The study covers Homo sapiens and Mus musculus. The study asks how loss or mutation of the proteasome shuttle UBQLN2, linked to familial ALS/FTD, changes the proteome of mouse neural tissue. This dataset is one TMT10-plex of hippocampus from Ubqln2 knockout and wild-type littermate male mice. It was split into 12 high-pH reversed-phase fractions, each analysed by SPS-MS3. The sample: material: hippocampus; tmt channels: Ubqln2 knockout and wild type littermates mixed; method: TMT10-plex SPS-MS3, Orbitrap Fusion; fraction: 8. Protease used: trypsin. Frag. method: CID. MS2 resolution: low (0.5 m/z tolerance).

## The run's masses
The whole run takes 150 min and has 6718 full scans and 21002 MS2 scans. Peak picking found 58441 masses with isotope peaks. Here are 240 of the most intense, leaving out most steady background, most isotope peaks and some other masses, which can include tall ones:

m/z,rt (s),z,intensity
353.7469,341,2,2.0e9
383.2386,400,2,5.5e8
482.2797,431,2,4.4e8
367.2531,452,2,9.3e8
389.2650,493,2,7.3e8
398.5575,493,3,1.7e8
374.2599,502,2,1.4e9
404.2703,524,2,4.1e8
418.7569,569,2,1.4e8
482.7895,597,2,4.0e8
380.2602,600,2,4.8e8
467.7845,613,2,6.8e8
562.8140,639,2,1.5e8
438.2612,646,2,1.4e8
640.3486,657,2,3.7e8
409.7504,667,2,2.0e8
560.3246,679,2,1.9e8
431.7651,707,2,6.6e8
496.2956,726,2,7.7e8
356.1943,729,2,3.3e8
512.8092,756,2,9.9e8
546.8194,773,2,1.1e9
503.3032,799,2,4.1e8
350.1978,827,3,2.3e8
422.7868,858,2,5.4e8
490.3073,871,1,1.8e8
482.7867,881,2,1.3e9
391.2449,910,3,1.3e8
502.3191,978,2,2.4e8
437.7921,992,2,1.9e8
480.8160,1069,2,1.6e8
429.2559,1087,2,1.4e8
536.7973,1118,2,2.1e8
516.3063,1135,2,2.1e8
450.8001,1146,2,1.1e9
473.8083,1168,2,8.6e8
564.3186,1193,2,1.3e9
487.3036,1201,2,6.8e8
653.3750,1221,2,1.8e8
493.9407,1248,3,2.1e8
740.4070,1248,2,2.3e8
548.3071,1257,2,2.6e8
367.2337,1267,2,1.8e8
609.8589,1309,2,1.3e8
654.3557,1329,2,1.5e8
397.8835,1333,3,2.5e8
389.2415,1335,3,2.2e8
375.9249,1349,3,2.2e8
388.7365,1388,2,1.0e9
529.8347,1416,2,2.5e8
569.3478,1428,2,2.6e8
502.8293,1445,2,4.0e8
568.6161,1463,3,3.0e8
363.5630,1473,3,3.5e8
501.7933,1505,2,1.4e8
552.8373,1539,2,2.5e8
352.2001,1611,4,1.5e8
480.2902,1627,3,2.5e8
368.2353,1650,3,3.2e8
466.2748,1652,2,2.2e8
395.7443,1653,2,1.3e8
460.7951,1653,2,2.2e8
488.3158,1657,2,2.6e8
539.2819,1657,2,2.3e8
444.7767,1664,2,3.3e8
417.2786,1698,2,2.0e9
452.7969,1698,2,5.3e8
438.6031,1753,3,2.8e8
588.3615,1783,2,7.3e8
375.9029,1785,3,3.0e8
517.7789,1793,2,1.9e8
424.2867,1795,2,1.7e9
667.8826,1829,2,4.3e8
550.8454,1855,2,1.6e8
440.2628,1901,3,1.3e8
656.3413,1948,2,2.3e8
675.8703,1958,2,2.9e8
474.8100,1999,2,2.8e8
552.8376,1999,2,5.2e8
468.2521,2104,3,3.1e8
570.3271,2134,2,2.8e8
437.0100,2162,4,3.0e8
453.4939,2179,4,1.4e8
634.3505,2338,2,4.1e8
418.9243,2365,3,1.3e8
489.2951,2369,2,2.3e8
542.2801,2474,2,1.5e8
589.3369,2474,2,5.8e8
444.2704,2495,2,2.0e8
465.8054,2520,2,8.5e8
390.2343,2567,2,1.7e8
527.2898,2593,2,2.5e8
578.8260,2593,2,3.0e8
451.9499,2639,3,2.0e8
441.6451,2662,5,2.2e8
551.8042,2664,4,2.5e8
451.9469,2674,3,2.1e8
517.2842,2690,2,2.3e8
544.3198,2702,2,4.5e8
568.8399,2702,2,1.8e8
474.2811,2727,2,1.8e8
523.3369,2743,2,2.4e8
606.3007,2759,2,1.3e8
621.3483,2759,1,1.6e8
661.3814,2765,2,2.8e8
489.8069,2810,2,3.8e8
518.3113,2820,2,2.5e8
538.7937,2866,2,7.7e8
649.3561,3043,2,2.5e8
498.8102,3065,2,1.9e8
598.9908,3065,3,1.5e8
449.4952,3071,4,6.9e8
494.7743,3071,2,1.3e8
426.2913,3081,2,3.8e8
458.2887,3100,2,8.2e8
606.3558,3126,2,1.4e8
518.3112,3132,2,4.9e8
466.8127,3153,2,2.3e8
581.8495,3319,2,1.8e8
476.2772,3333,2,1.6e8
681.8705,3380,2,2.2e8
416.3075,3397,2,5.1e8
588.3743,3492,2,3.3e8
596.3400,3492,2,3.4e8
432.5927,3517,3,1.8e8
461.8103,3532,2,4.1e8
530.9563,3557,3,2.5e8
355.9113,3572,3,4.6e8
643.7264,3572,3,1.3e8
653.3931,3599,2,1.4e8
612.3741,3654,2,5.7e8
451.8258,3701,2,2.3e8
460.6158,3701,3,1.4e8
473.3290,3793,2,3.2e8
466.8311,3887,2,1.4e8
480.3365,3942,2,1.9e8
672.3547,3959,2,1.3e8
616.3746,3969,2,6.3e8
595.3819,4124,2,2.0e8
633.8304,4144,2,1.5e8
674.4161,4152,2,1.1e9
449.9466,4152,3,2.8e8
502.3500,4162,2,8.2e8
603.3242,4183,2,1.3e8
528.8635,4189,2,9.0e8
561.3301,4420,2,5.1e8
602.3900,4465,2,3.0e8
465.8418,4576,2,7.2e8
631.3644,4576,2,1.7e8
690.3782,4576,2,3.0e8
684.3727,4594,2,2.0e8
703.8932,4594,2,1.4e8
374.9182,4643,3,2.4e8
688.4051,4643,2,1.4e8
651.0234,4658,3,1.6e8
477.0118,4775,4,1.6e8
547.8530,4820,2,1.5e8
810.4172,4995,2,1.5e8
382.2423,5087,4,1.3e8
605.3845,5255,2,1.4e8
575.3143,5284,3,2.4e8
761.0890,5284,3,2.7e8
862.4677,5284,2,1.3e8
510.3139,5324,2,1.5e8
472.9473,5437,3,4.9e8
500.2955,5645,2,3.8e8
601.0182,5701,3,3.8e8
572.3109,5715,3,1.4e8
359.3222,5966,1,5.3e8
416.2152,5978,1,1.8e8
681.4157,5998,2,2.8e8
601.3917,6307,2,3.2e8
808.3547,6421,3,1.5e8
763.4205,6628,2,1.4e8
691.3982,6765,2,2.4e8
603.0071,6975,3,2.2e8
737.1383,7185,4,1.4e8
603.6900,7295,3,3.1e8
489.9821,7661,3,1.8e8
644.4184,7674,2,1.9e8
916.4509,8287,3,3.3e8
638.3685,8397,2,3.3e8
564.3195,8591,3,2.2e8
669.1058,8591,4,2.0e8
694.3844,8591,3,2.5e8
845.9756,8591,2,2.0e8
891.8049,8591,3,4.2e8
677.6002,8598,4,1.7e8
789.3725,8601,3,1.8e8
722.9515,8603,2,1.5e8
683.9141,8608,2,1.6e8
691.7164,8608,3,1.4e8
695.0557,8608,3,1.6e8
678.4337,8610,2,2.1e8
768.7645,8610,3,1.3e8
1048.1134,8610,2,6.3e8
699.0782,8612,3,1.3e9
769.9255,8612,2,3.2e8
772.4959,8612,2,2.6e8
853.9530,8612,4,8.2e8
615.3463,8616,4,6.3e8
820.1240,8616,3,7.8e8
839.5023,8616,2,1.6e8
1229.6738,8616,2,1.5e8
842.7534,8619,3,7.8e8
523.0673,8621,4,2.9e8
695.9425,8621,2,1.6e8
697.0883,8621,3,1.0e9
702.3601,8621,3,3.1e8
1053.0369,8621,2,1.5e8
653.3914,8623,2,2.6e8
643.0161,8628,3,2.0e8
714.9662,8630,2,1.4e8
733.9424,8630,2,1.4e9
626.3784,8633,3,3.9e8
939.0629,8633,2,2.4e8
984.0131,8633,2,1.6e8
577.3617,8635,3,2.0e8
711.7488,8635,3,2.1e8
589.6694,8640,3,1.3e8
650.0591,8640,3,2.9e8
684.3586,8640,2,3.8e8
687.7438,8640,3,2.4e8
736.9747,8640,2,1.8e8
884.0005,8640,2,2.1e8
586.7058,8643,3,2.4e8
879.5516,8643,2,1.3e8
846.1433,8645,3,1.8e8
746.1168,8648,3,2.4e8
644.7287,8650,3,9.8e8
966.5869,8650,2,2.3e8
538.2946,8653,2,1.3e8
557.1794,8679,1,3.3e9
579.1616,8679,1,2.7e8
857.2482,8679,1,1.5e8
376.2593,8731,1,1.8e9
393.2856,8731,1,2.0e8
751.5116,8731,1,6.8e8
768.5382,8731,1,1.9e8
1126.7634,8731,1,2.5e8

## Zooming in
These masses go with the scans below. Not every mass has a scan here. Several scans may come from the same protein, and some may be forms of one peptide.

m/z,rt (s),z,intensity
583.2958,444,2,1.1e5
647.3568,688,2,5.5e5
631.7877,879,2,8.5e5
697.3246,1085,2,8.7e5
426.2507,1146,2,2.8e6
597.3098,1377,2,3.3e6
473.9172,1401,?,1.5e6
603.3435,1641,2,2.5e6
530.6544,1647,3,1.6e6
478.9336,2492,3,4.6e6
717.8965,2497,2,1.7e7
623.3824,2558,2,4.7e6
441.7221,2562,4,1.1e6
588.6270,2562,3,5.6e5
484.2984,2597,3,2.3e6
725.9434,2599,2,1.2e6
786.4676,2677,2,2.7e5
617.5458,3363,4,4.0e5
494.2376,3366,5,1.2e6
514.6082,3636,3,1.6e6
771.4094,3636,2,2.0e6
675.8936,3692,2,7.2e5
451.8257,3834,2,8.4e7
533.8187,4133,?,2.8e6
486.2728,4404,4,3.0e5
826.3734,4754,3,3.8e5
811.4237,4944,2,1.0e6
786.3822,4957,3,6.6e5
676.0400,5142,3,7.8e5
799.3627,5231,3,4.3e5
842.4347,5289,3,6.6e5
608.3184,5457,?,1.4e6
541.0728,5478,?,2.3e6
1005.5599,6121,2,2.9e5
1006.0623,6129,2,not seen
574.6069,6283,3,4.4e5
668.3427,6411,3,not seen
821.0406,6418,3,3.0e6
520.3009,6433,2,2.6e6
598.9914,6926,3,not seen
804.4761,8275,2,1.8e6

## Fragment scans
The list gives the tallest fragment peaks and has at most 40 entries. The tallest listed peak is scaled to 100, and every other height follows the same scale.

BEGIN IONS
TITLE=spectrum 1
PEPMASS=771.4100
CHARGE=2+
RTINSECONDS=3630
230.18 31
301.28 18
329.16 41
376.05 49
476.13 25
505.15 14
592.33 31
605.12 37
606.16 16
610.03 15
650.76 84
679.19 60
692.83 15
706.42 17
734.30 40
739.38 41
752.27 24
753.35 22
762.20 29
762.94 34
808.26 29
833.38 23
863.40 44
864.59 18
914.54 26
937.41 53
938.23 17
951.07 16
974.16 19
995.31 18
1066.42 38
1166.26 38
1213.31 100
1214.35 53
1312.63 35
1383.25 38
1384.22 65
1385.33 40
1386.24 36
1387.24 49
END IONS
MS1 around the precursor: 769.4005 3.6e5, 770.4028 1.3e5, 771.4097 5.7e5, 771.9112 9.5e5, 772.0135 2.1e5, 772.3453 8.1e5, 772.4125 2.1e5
Ion assignments: y1 376.05; y2 505.15; y3 592.33; y4 679.19; y5 808.26; y6 937.41; y7 1066.42; y8 1213.31; b1 329.16; b2 476.13; b3 605.12; b4 734.30; b5 863.40; b8 1166.26; a1 301.28; precursor-H2O^2+ 762.20; b3 isotope 606.16; b5 isotope 864.59; y6 isotope 938.23; y8 isotope 1214.35
Top hit: (tmt)-VFEEESSEK(tmt) (99%)

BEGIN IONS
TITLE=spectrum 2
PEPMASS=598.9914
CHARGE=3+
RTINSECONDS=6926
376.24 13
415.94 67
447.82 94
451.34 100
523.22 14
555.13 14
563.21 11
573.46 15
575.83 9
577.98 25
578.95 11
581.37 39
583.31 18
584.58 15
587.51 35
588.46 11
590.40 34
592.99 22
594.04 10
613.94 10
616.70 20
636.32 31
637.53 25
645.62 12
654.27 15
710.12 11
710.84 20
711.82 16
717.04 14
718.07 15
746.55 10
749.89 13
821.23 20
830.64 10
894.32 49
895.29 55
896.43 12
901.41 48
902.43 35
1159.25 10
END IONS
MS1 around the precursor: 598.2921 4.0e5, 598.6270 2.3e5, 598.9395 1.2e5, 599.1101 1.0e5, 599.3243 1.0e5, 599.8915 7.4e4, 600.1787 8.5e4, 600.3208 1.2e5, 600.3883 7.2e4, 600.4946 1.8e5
Ion assignments: y4 563.21; y5 710.12; y7 894.32; y7^2+ 447.82; b7 901.41; b7^2+ 451.34; b10^2+ 616.70; precursor-H2O^3+ 592.99; b7 isotope 902.43
Top hit: (tmt)-TEASVLAPSFYQPR (90%)

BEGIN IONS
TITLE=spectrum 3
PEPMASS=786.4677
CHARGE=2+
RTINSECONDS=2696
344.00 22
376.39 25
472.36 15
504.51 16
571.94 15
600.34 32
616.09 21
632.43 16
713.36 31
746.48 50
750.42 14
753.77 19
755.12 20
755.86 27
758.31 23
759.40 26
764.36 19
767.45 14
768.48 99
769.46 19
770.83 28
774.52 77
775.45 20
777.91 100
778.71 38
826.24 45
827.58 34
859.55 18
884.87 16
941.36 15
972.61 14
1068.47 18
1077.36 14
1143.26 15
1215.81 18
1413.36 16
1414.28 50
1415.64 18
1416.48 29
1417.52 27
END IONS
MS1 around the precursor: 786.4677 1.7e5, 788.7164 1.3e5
Ion assignments: y1 376.39; y2 504.51; y3 632.43; y4 746.48; y5 859.55; y6 972.61; b1 344.00; b2 472.36; b3 600.34; b4 713.36; b5 826.24; b7 1068.47; precursor-H2O^2+ 777.91
Top hit: (tmt)-NQQLINQQK(tmt) (99%)

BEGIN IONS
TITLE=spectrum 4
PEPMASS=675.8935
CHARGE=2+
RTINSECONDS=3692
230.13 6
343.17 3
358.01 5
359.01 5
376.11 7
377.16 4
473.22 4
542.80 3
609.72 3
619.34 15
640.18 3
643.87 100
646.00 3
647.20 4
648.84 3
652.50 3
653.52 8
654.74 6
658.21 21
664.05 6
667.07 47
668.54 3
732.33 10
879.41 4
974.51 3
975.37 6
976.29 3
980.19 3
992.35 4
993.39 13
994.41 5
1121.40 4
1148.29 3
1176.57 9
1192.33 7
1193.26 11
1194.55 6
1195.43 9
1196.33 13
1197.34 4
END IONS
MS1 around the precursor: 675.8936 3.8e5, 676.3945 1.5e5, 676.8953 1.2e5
Ion assignments: y1 376.11; y5 879.41; y6 993.39; b6 975.37; y3 or b3 619.34; y4 or b4 732.33; precursor-H2O^2+ 667.07; b6 isotope 976.29; y6 isotope 994.41
Top hit: (tmt)-QNFINEK(tmt) (95%)

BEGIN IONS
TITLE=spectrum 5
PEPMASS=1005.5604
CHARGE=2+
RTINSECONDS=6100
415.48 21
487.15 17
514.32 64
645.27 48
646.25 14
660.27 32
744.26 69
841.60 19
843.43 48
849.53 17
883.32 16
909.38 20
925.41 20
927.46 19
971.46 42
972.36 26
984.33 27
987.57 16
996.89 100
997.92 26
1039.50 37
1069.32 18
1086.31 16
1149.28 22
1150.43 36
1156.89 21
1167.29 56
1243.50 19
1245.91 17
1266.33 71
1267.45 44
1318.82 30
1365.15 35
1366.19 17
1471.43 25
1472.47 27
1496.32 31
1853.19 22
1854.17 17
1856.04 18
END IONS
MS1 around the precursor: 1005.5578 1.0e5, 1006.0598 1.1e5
Ion assignments: y6 925.41; y7 1039.50; y8 1167.29; y9 1266.33; b3 514.32; b4 645.27; b5 744.26; b6 843.43; b7 971.46; b10 1243.50; precursor-H2O^2+ 996.89; b4 isotope 646.25; b7 isotope 972.36; y9 isotope 1267.45
Top hit: (tmt)-GQVMVVQNASVEYK(tmt) (99%)

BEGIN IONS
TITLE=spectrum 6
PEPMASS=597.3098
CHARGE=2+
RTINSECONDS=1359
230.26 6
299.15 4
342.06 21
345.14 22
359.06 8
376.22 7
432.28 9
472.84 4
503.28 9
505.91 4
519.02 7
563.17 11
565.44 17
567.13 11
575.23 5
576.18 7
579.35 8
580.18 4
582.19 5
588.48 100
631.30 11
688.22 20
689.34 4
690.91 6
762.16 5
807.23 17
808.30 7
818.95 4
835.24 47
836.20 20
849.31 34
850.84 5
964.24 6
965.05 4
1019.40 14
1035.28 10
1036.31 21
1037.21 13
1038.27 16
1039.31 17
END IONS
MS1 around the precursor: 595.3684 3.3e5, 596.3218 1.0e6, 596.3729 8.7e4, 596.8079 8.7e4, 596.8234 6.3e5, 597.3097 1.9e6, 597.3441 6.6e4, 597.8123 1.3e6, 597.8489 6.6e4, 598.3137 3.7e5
Ion assignments: y3 359.06; y5 563.17; y7 762.16; y8 849.31; b1 345.14; b2 432.28; b3 503.28; b4 631.30; b5 688.22; b6 835.24; b8 1019.40; y3-NH3 342.06; precursor-H2O^2+ 588.48; b5 isotope 689.34; b6 isotope 836.20
Top hit: (tmt)-DSAQGFPSR (99%)

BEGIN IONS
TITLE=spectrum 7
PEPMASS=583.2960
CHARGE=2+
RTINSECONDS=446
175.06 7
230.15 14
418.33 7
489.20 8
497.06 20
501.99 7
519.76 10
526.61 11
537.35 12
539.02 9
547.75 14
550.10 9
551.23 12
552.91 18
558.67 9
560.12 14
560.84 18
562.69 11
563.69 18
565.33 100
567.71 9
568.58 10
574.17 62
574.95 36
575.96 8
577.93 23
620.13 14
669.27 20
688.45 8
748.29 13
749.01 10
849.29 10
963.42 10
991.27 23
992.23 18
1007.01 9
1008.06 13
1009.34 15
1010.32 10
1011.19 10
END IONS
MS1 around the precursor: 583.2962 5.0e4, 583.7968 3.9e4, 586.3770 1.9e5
Ion assignments: y1 175.06; y7 849.29; b3 489.20; b4 620.13; b7 991.27; a7 963.42; y6 or b5 748.29; precursor-H2O^2+ 574.17; b7 isotope 992.23
Top hit: (tmt)-STAMQNER (99%)

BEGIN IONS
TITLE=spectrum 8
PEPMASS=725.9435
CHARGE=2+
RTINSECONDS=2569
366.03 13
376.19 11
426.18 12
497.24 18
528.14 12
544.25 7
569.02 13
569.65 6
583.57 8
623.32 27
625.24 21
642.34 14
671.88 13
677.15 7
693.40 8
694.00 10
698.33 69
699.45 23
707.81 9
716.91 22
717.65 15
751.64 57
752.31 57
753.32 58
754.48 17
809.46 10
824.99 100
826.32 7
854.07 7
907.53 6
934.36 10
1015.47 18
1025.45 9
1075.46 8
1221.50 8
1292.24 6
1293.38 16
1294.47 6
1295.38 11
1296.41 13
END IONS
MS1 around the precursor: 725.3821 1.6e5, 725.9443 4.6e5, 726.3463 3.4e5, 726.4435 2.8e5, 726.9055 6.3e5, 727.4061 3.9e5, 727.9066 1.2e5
Ion assignments: y1 376.19; y3 544.25; y5 698.33; y6 826.32; y8 1025.45; b2 426.18; b3 497.24; b4 625.24; b5 753.32; b7 907.53; b9 1075.46; y6-NH3 809.46; precursor-H2O^2+ 716.91; precursor-NH3^2+ 717.65; y5 isotope 699.45; b5 isotope 754.48
Top hit: (tmt)-PVAQQPGPAK(tmt) (99%)

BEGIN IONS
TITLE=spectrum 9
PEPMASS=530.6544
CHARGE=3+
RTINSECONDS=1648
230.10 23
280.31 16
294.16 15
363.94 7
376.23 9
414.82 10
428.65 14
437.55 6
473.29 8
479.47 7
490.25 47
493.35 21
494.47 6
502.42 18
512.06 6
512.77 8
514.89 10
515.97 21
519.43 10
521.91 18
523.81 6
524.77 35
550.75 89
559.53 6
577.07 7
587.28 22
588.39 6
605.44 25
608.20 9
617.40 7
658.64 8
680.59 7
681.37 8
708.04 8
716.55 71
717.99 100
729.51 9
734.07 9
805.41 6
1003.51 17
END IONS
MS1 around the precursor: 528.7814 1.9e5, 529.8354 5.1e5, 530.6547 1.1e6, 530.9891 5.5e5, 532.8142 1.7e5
Ion assignments: y1 376.23; y2 490.25; y3 605.44; y5 805.41; y7 1003.51; y7^2+ 502.42; b1^2+ 294.16; b4^2+ 428.65; b6^2+ 550.75; b7^2+ 608.20; y2-NH3 473.29; a1 559.53; b5^2+ or y7-H2O^2+ 493.35; b1 or y3-H2O 587.28; precursor-H2O^3+ 524.77
Top hit: (tmt)-K(tmt)PTAEDNK(tmt) (99%)

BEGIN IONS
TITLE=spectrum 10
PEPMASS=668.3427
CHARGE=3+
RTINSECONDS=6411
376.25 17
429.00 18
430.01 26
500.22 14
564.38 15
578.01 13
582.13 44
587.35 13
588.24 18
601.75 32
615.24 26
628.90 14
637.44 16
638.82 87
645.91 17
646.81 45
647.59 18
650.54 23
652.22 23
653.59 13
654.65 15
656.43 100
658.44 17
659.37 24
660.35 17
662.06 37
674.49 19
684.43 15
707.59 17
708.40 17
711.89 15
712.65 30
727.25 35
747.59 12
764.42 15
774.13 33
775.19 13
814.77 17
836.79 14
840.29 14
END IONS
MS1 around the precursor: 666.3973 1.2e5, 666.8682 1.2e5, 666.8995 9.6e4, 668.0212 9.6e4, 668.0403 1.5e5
Ion assignments: y4 430.01; y6 656.43; y7 727.25; y8 840.29; y11^2+ 615.24; b8^2+ 582.13; b9^2+ 638.82; b10^2+ 674.49; b13^2+ 836.79; b5 or y14^2+ 774.13
Top hit: (tmt)-EPC(cam)GTPEYLAPEVVGR (90%)

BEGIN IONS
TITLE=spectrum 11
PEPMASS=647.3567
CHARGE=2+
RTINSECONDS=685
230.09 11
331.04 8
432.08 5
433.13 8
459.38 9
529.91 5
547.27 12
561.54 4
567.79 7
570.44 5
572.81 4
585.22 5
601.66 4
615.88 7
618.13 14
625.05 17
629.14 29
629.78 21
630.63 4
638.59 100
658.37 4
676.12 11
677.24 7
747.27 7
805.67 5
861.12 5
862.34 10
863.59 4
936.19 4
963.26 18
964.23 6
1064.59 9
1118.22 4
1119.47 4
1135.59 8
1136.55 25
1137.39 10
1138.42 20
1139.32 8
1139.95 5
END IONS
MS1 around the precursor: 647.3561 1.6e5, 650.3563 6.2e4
Ion assignments: y2 433.13; y3 547.27; y4 676.12; y6 862.34; y7 963.26; b1 331.04; b2 432.08; b4 618.13; b5 747.27; b6 861.12; y4-H2O 658.37; precursor-H2O^2+ 638.59; y7 isotope 964.23
Top hit: (tmt)-TTGEENGK(tmt) (95%)

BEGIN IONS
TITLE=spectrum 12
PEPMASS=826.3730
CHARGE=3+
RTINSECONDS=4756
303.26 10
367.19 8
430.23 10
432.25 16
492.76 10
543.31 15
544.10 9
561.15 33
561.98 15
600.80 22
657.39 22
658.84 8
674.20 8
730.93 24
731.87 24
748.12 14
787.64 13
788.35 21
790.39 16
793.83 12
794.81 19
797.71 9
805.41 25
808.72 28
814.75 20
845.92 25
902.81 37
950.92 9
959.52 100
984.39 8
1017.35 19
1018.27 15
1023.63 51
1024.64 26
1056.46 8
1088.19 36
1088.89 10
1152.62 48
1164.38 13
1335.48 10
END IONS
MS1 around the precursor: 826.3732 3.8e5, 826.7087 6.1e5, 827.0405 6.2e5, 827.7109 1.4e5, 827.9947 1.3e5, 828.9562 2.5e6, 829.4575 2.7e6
Ion assignments: y3 432.25; y4 561.15; y5 674.20; y6 788.35; y8 1017.35; y9 1164.38; y12^2+ 748.12; b1 367.19; b9^2+ 600.80; b10^2+ 657.39; b11^2+ 730.93; b12^2+ 787.64; b14^2+ 902.81; b16^2+ 1023.63; b17^2+ 1088.19; y11-H2O^2+ 658.84; y4 isotope 561.98; y8 isotope 1018.27
Top hit: (tmt)-HPDFADAC(cam)GLM(ox)NN(deam)NIEEQR (50%); or (tmt)-HPDFADAC(cam)GLM(ox)N(deam)NNIEEQR (25%); or (tmt)-HPDFADAC(cam)GLM(ox)NNN(deam)IEEQR (20%)
These differ only in where the modification sits.

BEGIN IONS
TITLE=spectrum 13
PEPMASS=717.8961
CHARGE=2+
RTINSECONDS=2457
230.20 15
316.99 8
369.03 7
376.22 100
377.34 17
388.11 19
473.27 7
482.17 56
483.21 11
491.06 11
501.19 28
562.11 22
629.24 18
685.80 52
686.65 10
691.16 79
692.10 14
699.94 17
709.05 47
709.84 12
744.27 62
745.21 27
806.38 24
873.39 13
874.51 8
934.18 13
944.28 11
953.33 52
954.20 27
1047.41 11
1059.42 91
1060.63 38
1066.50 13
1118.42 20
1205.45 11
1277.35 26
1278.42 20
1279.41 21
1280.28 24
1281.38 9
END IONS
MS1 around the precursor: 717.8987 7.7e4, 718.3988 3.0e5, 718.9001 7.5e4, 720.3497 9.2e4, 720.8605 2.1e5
Ion assignments: y1 376.22; y2 491.06; y3 562.11; y4 691.16; y5 806.38; y7 1047.41; y8 1118.42; b1 316.99; b2 388.11; b3 501.19; b4 629.24; b5 744.27; b6 873.39; b7 944.28; b8 1059.42; a3 473.27; precursor-H2O^2+ 709.05; y1 isotope 377.34; y4 isotope 692.10; b5 isotope 745.21; b6 isotope 874.51
Top hit: (tmt)-SALQDEADK(tmt) (99%)

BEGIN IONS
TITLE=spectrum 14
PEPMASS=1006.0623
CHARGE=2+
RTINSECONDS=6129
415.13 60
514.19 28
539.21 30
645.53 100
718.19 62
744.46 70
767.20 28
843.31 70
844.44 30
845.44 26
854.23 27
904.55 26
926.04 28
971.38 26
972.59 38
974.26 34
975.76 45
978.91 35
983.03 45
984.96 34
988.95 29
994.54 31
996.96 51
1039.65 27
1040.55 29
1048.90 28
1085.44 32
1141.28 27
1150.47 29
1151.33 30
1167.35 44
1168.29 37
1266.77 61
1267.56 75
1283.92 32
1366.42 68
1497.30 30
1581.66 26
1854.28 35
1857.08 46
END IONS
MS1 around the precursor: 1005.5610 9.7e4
Ion assignments: y2 539.21; y4 767.20; y5 854.23; y7 1039.65; y8 1167.35; y9 1266.77; b2 415.13; b3 514.19; b5 744.46; b6 843.31; b7 971.38; b8 1085.44; y8-NH3 1150.47; b6 isotope 844.44; y8 isotope 1168.29
Top hit: (tmt)-GQVMVVQNASVEYK(tmt) selected as M+1 (99%)

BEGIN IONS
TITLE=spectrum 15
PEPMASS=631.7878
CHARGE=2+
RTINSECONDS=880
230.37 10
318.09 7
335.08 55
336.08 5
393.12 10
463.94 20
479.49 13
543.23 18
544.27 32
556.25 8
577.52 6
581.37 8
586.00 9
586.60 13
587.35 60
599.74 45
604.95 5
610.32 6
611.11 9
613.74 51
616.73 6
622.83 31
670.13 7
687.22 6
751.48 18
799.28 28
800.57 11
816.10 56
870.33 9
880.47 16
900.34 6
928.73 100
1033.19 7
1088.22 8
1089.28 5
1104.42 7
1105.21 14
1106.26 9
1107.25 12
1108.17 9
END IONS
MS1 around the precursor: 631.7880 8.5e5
Ion assignments: y2 335.08; y3 463.94; y6 870.33; b1 393.12; b2 556.25; b3 670.13; b4 799.28; b6 1088.22; y2-NH3 318.09; a5 900.34; precursor-H2O^2+ 622.83; b6 isotope 1089.28
Top hit: (tmt)-YYNEEC(cam)R (98%)

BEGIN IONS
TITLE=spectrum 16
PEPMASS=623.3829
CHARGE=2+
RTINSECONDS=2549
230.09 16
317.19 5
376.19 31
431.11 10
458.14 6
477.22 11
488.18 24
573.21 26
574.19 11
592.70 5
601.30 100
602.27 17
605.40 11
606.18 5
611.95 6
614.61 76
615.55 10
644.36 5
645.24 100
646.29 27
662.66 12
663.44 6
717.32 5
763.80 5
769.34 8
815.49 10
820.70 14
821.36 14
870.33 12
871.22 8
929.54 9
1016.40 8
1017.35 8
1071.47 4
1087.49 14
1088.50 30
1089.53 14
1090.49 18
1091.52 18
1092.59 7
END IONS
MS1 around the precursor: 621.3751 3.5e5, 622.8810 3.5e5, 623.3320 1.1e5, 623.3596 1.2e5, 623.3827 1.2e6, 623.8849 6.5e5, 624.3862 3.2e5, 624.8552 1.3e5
Ion assignments: y1 376.19; y2 477.22; y4 645.24; y6 815.49; y7 929.54; b1 317.19; b2 431.11; b3 488.18; b4 601.30; b6 769.34; b7 870.33; precursor-H2O^2+ 614.61; b4 isotope 602.27; y4 isotope 646.29; b7 isotope 871.22
Top hit: (tmt)-SNGLPATK(tmt) (99%)

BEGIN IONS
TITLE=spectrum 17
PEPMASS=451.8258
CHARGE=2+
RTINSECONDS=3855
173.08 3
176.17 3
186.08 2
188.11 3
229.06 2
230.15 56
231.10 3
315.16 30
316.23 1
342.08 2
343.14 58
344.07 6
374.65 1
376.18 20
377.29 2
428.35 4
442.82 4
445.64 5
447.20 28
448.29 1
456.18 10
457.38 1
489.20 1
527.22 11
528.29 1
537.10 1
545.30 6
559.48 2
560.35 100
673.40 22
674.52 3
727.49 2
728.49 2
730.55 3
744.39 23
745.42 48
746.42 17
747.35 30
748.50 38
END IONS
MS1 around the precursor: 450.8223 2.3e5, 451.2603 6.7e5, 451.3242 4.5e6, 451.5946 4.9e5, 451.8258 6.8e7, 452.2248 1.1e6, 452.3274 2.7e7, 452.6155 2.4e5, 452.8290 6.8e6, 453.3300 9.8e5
Ion assignments: nothing assigned
Top hit: no reliable match

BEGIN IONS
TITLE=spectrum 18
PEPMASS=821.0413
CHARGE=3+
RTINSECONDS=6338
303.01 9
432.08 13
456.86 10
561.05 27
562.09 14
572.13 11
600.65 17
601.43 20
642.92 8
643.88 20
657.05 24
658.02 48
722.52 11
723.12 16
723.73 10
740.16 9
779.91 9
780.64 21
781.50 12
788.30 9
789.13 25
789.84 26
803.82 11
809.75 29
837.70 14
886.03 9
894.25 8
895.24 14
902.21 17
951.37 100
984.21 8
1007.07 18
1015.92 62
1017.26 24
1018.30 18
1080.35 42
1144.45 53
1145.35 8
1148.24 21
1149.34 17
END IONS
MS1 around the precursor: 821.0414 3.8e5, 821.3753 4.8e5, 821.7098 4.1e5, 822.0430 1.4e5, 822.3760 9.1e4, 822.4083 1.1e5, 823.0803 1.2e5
Ion assignments: y2 303.01; y3 432.08; y4 561.05; y6 788.30; y7 902.21; y8 1017.26; y9 1148.24; y12^2+ 740.16; b8^2+ 572.13; b9^2+ 600.65; b11^2+ 723.12; b12^2+ 780.64; b13^2+ 837.70; b15^2+ 951.37; b16^2+ 1015.92; b17^2+ 1080.35; b18^2+ 1144.45; b10^2+ or y5-NH3 657.05; y8 isotope 1018.30; y9 isotope 1149.34
Top hit: (tmt)-HPDFADAC(cam)GLMN(deam)NNIEEQR (50%); or (tmt)-HPDFADAC(cam)GLMNN(deam)NIEEQR (45%)
These differ only in where the modification sits.

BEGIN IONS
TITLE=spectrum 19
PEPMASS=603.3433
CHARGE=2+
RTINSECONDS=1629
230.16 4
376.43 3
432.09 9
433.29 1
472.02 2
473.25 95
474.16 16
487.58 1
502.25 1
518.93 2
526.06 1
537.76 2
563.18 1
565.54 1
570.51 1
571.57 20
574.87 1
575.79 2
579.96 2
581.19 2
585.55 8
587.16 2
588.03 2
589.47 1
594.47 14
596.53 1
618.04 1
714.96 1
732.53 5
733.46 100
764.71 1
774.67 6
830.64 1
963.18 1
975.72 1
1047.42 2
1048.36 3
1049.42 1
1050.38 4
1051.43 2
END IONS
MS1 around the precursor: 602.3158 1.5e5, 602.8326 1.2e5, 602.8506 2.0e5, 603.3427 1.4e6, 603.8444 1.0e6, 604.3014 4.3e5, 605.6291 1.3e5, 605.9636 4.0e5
Ion assignments: y1 376.43; y2 473.25; b2 432.09; b5 733.46; precursor-H2O^2+ 594.47; b2 isotope 433.29; y2 isotope 474.16
Top hit: (tmt)-SDSVDPK(tmt) (95%)

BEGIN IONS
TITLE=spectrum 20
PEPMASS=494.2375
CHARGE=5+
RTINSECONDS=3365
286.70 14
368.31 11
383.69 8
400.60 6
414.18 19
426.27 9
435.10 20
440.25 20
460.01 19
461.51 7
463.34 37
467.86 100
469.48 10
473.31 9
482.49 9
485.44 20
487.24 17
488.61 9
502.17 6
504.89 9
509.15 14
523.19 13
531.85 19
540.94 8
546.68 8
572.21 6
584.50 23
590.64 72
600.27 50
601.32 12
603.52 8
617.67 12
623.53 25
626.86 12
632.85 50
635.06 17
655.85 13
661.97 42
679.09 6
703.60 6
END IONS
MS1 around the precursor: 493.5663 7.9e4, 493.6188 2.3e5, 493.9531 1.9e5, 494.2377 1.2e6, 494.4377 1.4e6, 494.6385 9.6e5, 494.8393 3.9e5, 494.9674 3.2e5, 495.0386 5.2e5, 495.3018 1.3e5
Ion assignments: y3 435.10; y4 572.21; y4^2+ 286.70; y8^2+ 531.85; y9^3+ 400.60; y14^3+ 590.64; y16^3+ 661.97; b2 414.18; b10^2+ 635.06; b11^2+ 703.60; b15^3+ 632.85; b4 or y9^2+ 600.27
Top hit: (tmt)-ALADVMRPQGHC(cam)NTDHMER (98%)

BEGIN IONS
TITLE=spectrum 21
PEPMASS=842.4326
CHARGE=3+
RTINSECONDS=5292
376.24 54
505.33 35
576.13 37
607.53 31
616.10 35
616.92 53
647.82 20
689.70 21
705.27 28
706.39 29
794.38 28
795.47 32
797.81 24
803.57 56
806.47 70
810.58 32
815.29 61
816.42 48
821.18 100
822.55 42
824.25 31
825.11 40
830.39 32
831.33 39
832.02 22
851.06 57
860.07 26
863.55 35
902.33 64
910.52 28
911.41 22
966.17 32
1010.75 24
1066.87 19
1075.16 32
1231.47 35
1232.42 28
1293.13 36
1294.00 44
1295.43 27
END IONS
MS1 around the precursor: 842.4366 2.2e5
Ion assignments: y1 376.24; y2 505.33; y3 576.13; y4 705.27; y5 806.47; y9 1231.47; y9^2+ 616.10; y10^2+ 689.70; b6 815.29; b7 902.33; b13^2+ 803.57; b14^2+ 860.07; b15^2+ 910.52; b17^2+ 1010.75; b18^2+ 1075.16; b13-H2O^2+ 794.38; y9 isotope 1232.42
Top hit: (tmt)-TQTAIASEDM(ox)PNTLTEAEK(tmt) selected as M+1 (90%)

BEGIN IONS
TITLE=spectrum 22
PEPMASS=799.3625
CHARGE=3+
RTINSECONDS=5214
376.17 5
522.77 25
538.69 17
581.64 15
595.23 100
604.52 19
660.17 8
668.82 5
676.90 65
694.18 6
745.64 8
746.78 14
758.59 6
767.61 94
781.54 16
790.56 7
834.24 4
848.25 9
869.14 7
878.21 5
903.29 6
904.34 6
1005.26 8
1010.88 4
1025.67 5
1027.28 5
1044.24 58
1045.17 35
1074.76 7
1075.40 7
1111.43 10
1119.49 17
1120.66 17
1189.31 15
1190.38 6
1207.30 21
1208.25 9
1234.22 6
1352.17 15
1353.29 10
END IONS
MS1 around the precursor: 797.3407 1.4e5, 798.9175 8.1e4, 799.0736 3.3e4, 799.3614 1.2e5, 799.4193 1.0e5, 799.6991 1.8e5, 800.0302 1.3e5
Ion assignments: y7 848.25; y9 1044.24; y9^2+ 522.77; y10 1207.30; y10^2+ 604.52; y13^2+ 781.54; b5 834.24; b7^2+ 538.69; b8 1189.31; b9^2+ 676.90; b17^2+ 1111.43; y9-NH3 1027.28; b8^2+ or y10-H2O^2+ 595.23; y9 isotope 1045.17; b8 isotope 1190.38; y10 isotope 1208.25
Top hit: (tmt)-MPC(cam)SEQNLYPVEDENGER (90%)

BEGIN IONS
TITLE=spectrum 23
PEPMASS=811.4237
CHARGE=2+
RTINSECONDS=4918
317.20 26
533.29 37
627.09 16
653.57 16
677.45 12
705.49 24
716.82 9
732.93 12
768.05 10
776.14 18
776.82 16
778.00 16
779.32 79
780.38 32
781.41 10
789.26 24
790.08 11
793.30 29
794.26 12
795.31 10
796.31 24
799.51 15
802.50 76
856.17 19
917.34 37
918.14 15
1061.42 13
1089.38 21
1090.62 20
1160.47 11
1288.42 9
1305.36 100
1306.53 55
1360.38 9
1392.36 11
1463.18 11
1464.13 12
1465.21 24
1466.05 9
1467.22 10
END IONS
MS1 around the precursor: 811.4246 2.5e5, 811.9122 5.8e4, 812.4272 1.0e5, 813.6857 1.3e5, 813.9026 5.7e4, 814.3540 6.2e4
Ion assignments: y9 917.34; y11 1061.42; y13 1305.36; y13^2+ 653.57; b1 317.20; b5 705.49; b9 1089.38; b10 1160.47; a5 677.45; y5 or a3 533.29; y9 isotope 918.14; y13 isotope 1306.53
Top hit: (tmt)-SPFGSPSAEALSSR (99%)

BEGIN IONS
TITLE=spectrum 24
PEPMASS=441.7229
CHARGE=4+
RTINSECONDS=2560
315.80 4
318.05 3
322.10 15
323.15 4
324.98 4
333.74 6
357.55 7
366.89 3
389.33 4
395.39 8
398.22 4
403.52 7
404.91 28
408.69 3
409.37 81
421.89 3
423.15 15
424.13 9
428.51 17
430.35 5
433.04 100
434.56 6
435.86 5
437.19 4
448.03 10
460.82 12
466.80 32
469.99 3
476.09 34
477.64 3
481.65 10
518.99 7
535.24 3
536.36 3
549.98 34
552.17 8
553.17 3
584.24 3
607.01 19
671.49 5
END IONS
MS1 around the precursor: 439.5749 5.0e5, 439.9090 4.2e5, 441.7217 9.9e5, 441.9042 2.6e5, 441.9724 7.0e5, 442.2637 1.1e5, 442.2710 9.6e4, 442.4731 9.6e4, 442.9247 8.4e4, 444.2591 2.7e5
Ion assignments: y2 322.10; y3 423.15; y4 552.17; y10^3+ 428.51; y11^3+ 466.80; b5^2+ 433.04; b6^2+ 476.09; b7^2+ 549.98; b8^2+ 607.01; b8^3+ 404.91; b9^3+ 448.03; b10^3+ 481.65; y4 isotope 553.17
Top hit: (tmt)-HDREPSFNETFR (95%)

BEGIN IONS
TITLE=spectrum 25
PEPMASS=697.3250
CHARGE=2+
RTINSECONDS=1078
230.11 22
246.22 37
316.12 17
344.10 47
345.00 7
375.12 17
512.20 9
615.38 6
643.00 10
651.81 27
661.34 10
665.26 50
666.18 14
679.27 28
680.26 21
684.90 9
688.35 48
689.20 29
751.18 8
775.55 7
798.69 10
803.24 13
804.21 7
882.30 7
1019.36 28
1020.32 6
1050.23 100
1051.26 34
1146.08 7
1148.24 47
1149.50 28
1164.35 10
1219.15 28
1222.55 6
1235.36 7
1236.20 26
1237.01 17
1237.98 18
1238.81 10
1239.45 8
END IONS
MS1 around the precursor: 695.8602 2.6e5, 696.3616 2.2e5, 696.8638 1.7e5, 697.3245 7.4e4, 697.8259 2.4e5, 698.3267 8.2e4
Ion assignments: y2 246.22; y3 375.12; y6 751.18; y7 882.30; y9 1050.23; b1 344.10; b3 512.20; b4 643.00; b5 803.24; b7 1019.36; b8 1148.24; a1 316.12; a4 615.38; precursor-H2O^2+ 688.35; b5 isotope 804.21; b7 isotope 1020.32; y9 isotope 1051.26
Top hit: (tmt)-NPAMC(cam)SEEAR (99%)

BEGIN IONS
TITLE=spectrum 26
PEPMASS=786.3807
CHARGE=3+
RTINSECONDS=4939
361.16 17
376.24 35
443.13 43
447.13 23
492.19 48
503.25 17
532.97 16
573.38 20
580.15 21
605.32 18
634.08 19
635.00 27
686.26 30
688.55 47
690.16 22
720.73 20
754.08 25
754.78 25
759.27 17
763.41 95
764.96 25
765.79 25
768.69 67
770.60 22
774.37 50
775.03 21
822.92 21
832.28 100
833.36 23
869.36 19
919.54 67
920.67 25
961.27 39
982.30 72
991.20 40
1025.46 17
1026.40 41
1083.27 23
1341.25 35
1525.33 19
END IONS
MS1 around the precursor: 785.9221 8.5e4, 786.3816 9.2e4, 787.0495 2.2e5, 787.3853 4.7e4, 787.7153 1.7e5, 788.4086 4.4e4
Ion assignments: y2 361.16; y4 532.97; y5 634.08; y7 832.28; y8 961.27; y13^2+ 688.55; b2 443.13; b8 869.36; b9 982.30; b13^2+ 635.00; b15^2+ 763.41; y7 isotope 833.36
Top hit: (tmt)-NVPSAGGGIGDGGQEPTTGN(deam)WR (80%)

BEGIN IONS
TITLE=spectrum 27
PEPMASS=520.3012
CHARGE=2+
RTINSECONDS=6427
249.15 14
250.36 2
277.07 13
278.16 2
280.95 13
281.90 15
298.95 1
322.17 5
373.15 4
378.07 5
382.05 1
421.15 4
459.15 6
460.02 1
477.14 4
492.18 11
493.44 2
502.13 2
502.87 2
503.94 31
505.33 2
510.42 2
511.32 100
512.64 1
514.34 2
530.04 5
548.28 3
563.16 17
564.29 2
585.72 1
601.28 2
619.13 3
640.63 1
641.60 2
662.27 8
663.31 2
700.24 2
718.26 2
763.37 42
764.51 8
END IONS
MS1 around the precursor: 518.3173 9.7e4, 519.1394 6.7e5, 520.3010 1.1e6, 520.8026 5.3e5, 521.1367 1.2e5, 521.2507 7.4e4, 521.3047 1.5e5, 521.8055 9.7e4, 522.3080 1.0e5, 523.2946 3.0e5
Ion assignments: nothing assigned
Top hit: not identified

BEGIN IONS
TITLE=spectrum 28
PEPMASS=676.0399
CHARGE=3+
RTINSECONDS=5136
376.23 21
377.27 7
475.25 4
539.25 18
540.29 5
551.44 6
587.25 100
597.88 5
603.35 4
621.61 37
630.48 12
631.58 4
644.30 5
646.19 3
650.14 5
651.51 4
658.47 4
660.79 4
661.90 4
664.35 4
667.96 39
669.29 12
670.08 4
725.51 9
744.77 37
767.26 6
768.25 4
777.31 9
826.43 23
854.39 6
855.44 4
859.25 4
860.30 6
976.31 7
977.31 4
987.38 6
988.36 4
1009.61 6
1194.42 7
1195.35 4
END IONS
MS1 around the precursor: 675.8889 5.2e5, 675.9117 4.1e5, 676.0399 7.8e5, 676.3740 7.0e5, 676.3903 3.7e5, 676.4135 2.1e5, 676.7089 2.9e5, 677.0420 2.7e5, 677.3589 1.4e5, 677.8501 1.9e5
Ion assignments: y1 376.23; y2 539.25; y3 667.96; y4 767.26; y5 854.39; b6 859.25; b7 987.38; b8^2+ 551.44; b9^2+ 587.25; b10^2+ 630.48; b12^2+ 744.77; b4-NH3 644.30; b10-H2O^2+ 621.61; y1 isotope 377.27; y2 isotope 540.29; b7 isotope 988.36
Top hit: (tmt)-GQVM(ox)VVQNASVEYK(tmt) (99%)

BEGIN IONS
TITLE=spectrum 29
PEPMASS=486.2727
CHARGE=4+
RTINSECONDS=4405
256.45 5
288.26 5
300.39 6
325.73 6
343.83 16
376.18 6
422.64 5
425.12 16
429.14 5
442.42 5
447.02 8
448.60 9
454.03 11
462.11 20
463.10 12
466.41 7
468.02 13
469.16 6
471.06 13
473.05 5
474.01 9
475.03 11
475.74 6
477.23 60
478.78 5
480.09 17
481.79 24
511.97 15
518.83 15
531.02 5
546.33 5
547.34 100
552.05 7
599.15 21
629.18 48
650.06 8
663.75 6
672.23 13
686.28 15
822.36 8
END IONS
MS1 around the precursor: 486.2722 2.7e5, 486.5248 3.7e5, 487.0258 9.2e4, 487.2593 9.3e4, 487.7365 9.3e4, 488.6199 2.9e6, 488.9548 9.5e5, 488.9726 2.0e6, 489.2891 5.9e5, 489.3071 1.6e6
Ion assignments: y2 288.26; y4 511.97; y5 599.15; y6 686.28; y6^2+ 343.83; b6^2+ 462.11; b7^2+ 518.83; b8^2+ 547.34; b9^2+ 629.18; b10^2+ 672.23; y3 or y7^2+ 425.12; precursor-H2O^4+ 481.79
Top hit: (tmt)-RPTPLEIGYSSSHLR (99%)

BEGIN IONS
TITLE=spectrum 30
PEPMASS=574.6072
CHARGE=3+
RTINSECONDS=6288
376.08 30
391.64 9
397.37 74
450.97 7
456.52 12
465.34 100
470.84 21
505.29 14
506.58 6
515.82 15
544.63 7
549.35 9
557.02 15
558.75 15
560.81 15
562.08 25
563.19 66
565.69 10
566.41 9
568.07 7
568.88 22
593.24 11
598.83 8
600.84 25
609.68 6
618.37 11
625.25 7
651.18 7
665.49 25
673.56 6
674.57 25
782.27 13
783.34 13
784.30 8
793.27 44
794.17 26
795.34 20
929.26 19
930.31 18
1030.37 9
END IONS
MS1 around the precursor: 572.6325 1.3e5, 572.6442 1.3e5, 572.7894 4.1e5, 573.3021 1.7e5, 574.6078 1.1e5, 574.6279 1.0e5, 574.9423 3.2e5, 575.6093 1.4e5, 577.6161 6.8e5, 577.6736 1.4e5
Ion assignments: y5 625.25; y7 793.27; y7^2+ 397.37; y8^2+ 470.84; y10^2+ 600.84; y11^2+ 665.49; b3 651.18; b4 782.27; b5 929.26; b5^2+ 465.34; b7^2+ 549.35; b9^2+ 673.56; precursor-H2O^3+ 568.88; y7 isotope 794.17
Top hit: (tmt)-YEEMFPAFTDSR (99%)

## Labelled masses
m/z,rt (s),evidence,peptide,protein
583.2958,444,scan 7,(tmt)-STAMQNER,Bmpr2
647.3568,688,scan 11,(tmt)-TTGEENGK(tmt),a variant or close relative of Dnm1l
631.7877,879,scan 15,(tmt)-YYNEEC(cam)R,Parg
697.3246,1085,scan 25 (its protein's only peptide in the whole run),(tmt)-NPAMC(cam)SEEAR,Xiap (rests on one peptide)
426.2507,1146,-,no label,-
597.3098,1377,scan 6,(tmt)-DSAQGFPSR,Pclo
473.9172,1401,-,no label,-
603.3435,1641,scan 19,(tmt)-SDSVDPK(tmt),Garem1
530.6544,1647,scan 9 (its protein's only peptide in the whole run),(tmt)-K(tmt)PTAEDNK(tmt),Nalcn (rests on one peptide)
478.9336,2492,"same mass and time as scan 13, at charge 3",(tmt)-SALQDEADK(tmt),Pclo
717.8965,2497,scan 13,(tmt)-SALQDEADK(tmt),Pclo
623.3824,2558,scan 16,(tmt)-SNGLPATK(tmt),Pclo
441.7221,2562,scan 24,(tmt)-HDREPSFNETFR,Pclo
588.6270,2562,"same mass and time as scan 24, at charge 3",(tmt)-HDREPSFNETFR,Pclo
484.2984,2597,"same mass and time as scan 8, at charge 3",(tmt)-PVAQQPGPAK(tmt),Pclo
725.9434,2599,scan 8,(tmt)-PVAQQPGPAK(tmt),Pclo
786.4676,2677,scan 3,(tmt)-NQQLINQQK(tmt),Tpr
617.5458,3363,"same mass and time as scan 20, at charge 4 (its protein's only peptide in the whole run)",(tmt)-ALADVMRPQGHC(cam)NTDHMER,Shisa9 (rests on one peptide)
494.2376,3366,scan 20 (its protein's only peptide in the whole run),(tmt)-ALADVMRPQGHC(cam)NTDHMER,Shisa9 (rests on one peptide)
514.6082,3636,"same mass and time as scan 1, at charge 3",(tmt)-VFEEESSEK(tmt),Vcan
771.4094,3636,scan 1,(tmt)-VFEEESSEK(tmt),Vcan
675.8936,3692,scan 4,(tmt)-QNFINEK(tmt),Bmpr2
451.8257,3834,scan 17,no label,-
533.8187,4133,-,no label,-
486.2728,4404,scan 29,(tmt)-RPTPLEIGYSSSHLR,Pclo
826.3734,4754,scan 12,(tmt)-HPDFADAC(cam)GLM(ox)NN(deam)NIEEQR (site uncertain),Dnm1l
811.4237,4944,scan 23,(tmt)-SPFGSPSAEALSSR,Garem1
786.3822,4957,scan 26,(tmt)-NVPSAGGGIGDGGQEPTTGN(deam)WR (uncertain),"Dnm1l, if the peptide is right"
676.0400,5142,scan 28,(tmt)-GQVM(ox)VVQNASVEYK(tmt),Pclo
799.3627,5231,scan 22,(tmt)-MPC(cam)SEQNLYPVEDENGER,Parg
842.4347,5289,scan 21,(tmt)-TQTAIASEDM(ox)PNTLTEAEK(tmt) selected as M+1,Sptbn1
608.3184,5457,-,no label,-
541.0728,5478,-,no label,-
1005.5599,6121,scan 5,(tmt)-GQVMVVQNASVEYK(tmt),Pclo
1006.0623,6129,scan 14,(tmt)-GQVMVVQNASVEYK(tmt) selected as M+1,Pclo
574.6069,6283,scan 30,(tmt)-YEEMFPAFTDSR,Napb
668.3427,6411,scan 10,(tmt)-EPC(cam)GTPEYLAPEVVGR,Camkv
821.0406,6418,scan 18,(tmt)-HPDFADAC(cam)GLMN(deam)NNIEEQR (site uncertain),Dnm1l
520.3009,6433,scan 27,no label,-
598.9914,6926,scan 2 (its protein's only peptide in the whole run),(tmt)-TEASVLAPSFYQPR,Myo9a (rests on one peptide)
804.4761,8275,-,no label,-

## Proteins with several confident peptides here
- Scans 4 and 7: 2 peptides of Bone morphogenetic protein receptor type-2 (Bmpr2, O35607). These scans cover residues 238-244 and 522-529 of its 1038 residues.
- Scans 5, 6, 8, 13, 14, 16, 24, 28 and 29: 7 peptides of Protein piccolo (Pclo, Q9QYX7). These scans cover residues 269-278, 1417-1425, 2403-2410, 3521-3535, 4201-4209, 4669-4682 and 5000-5011 of its 5068 residues.
- Scans 11, 12 and 18: 2 peptides of Dynamin-1-like protein (Dnm1l, Q8K1M6) or of its close relatives. Scan 26 may belong here too.
- Scans 15 and 22: 2 peptides of Poly(ADP-ribose) glycohydrolase (Parg, O88622). These scans cover residues 506-523 and 928-934 of its 969 residues.
- Scans 19 and 23: 2 peptides of GRB2-associated and regulator of MAPK protein (Garem1, Q3UFT3). These scans cover residues 602-622 of its 876 residues.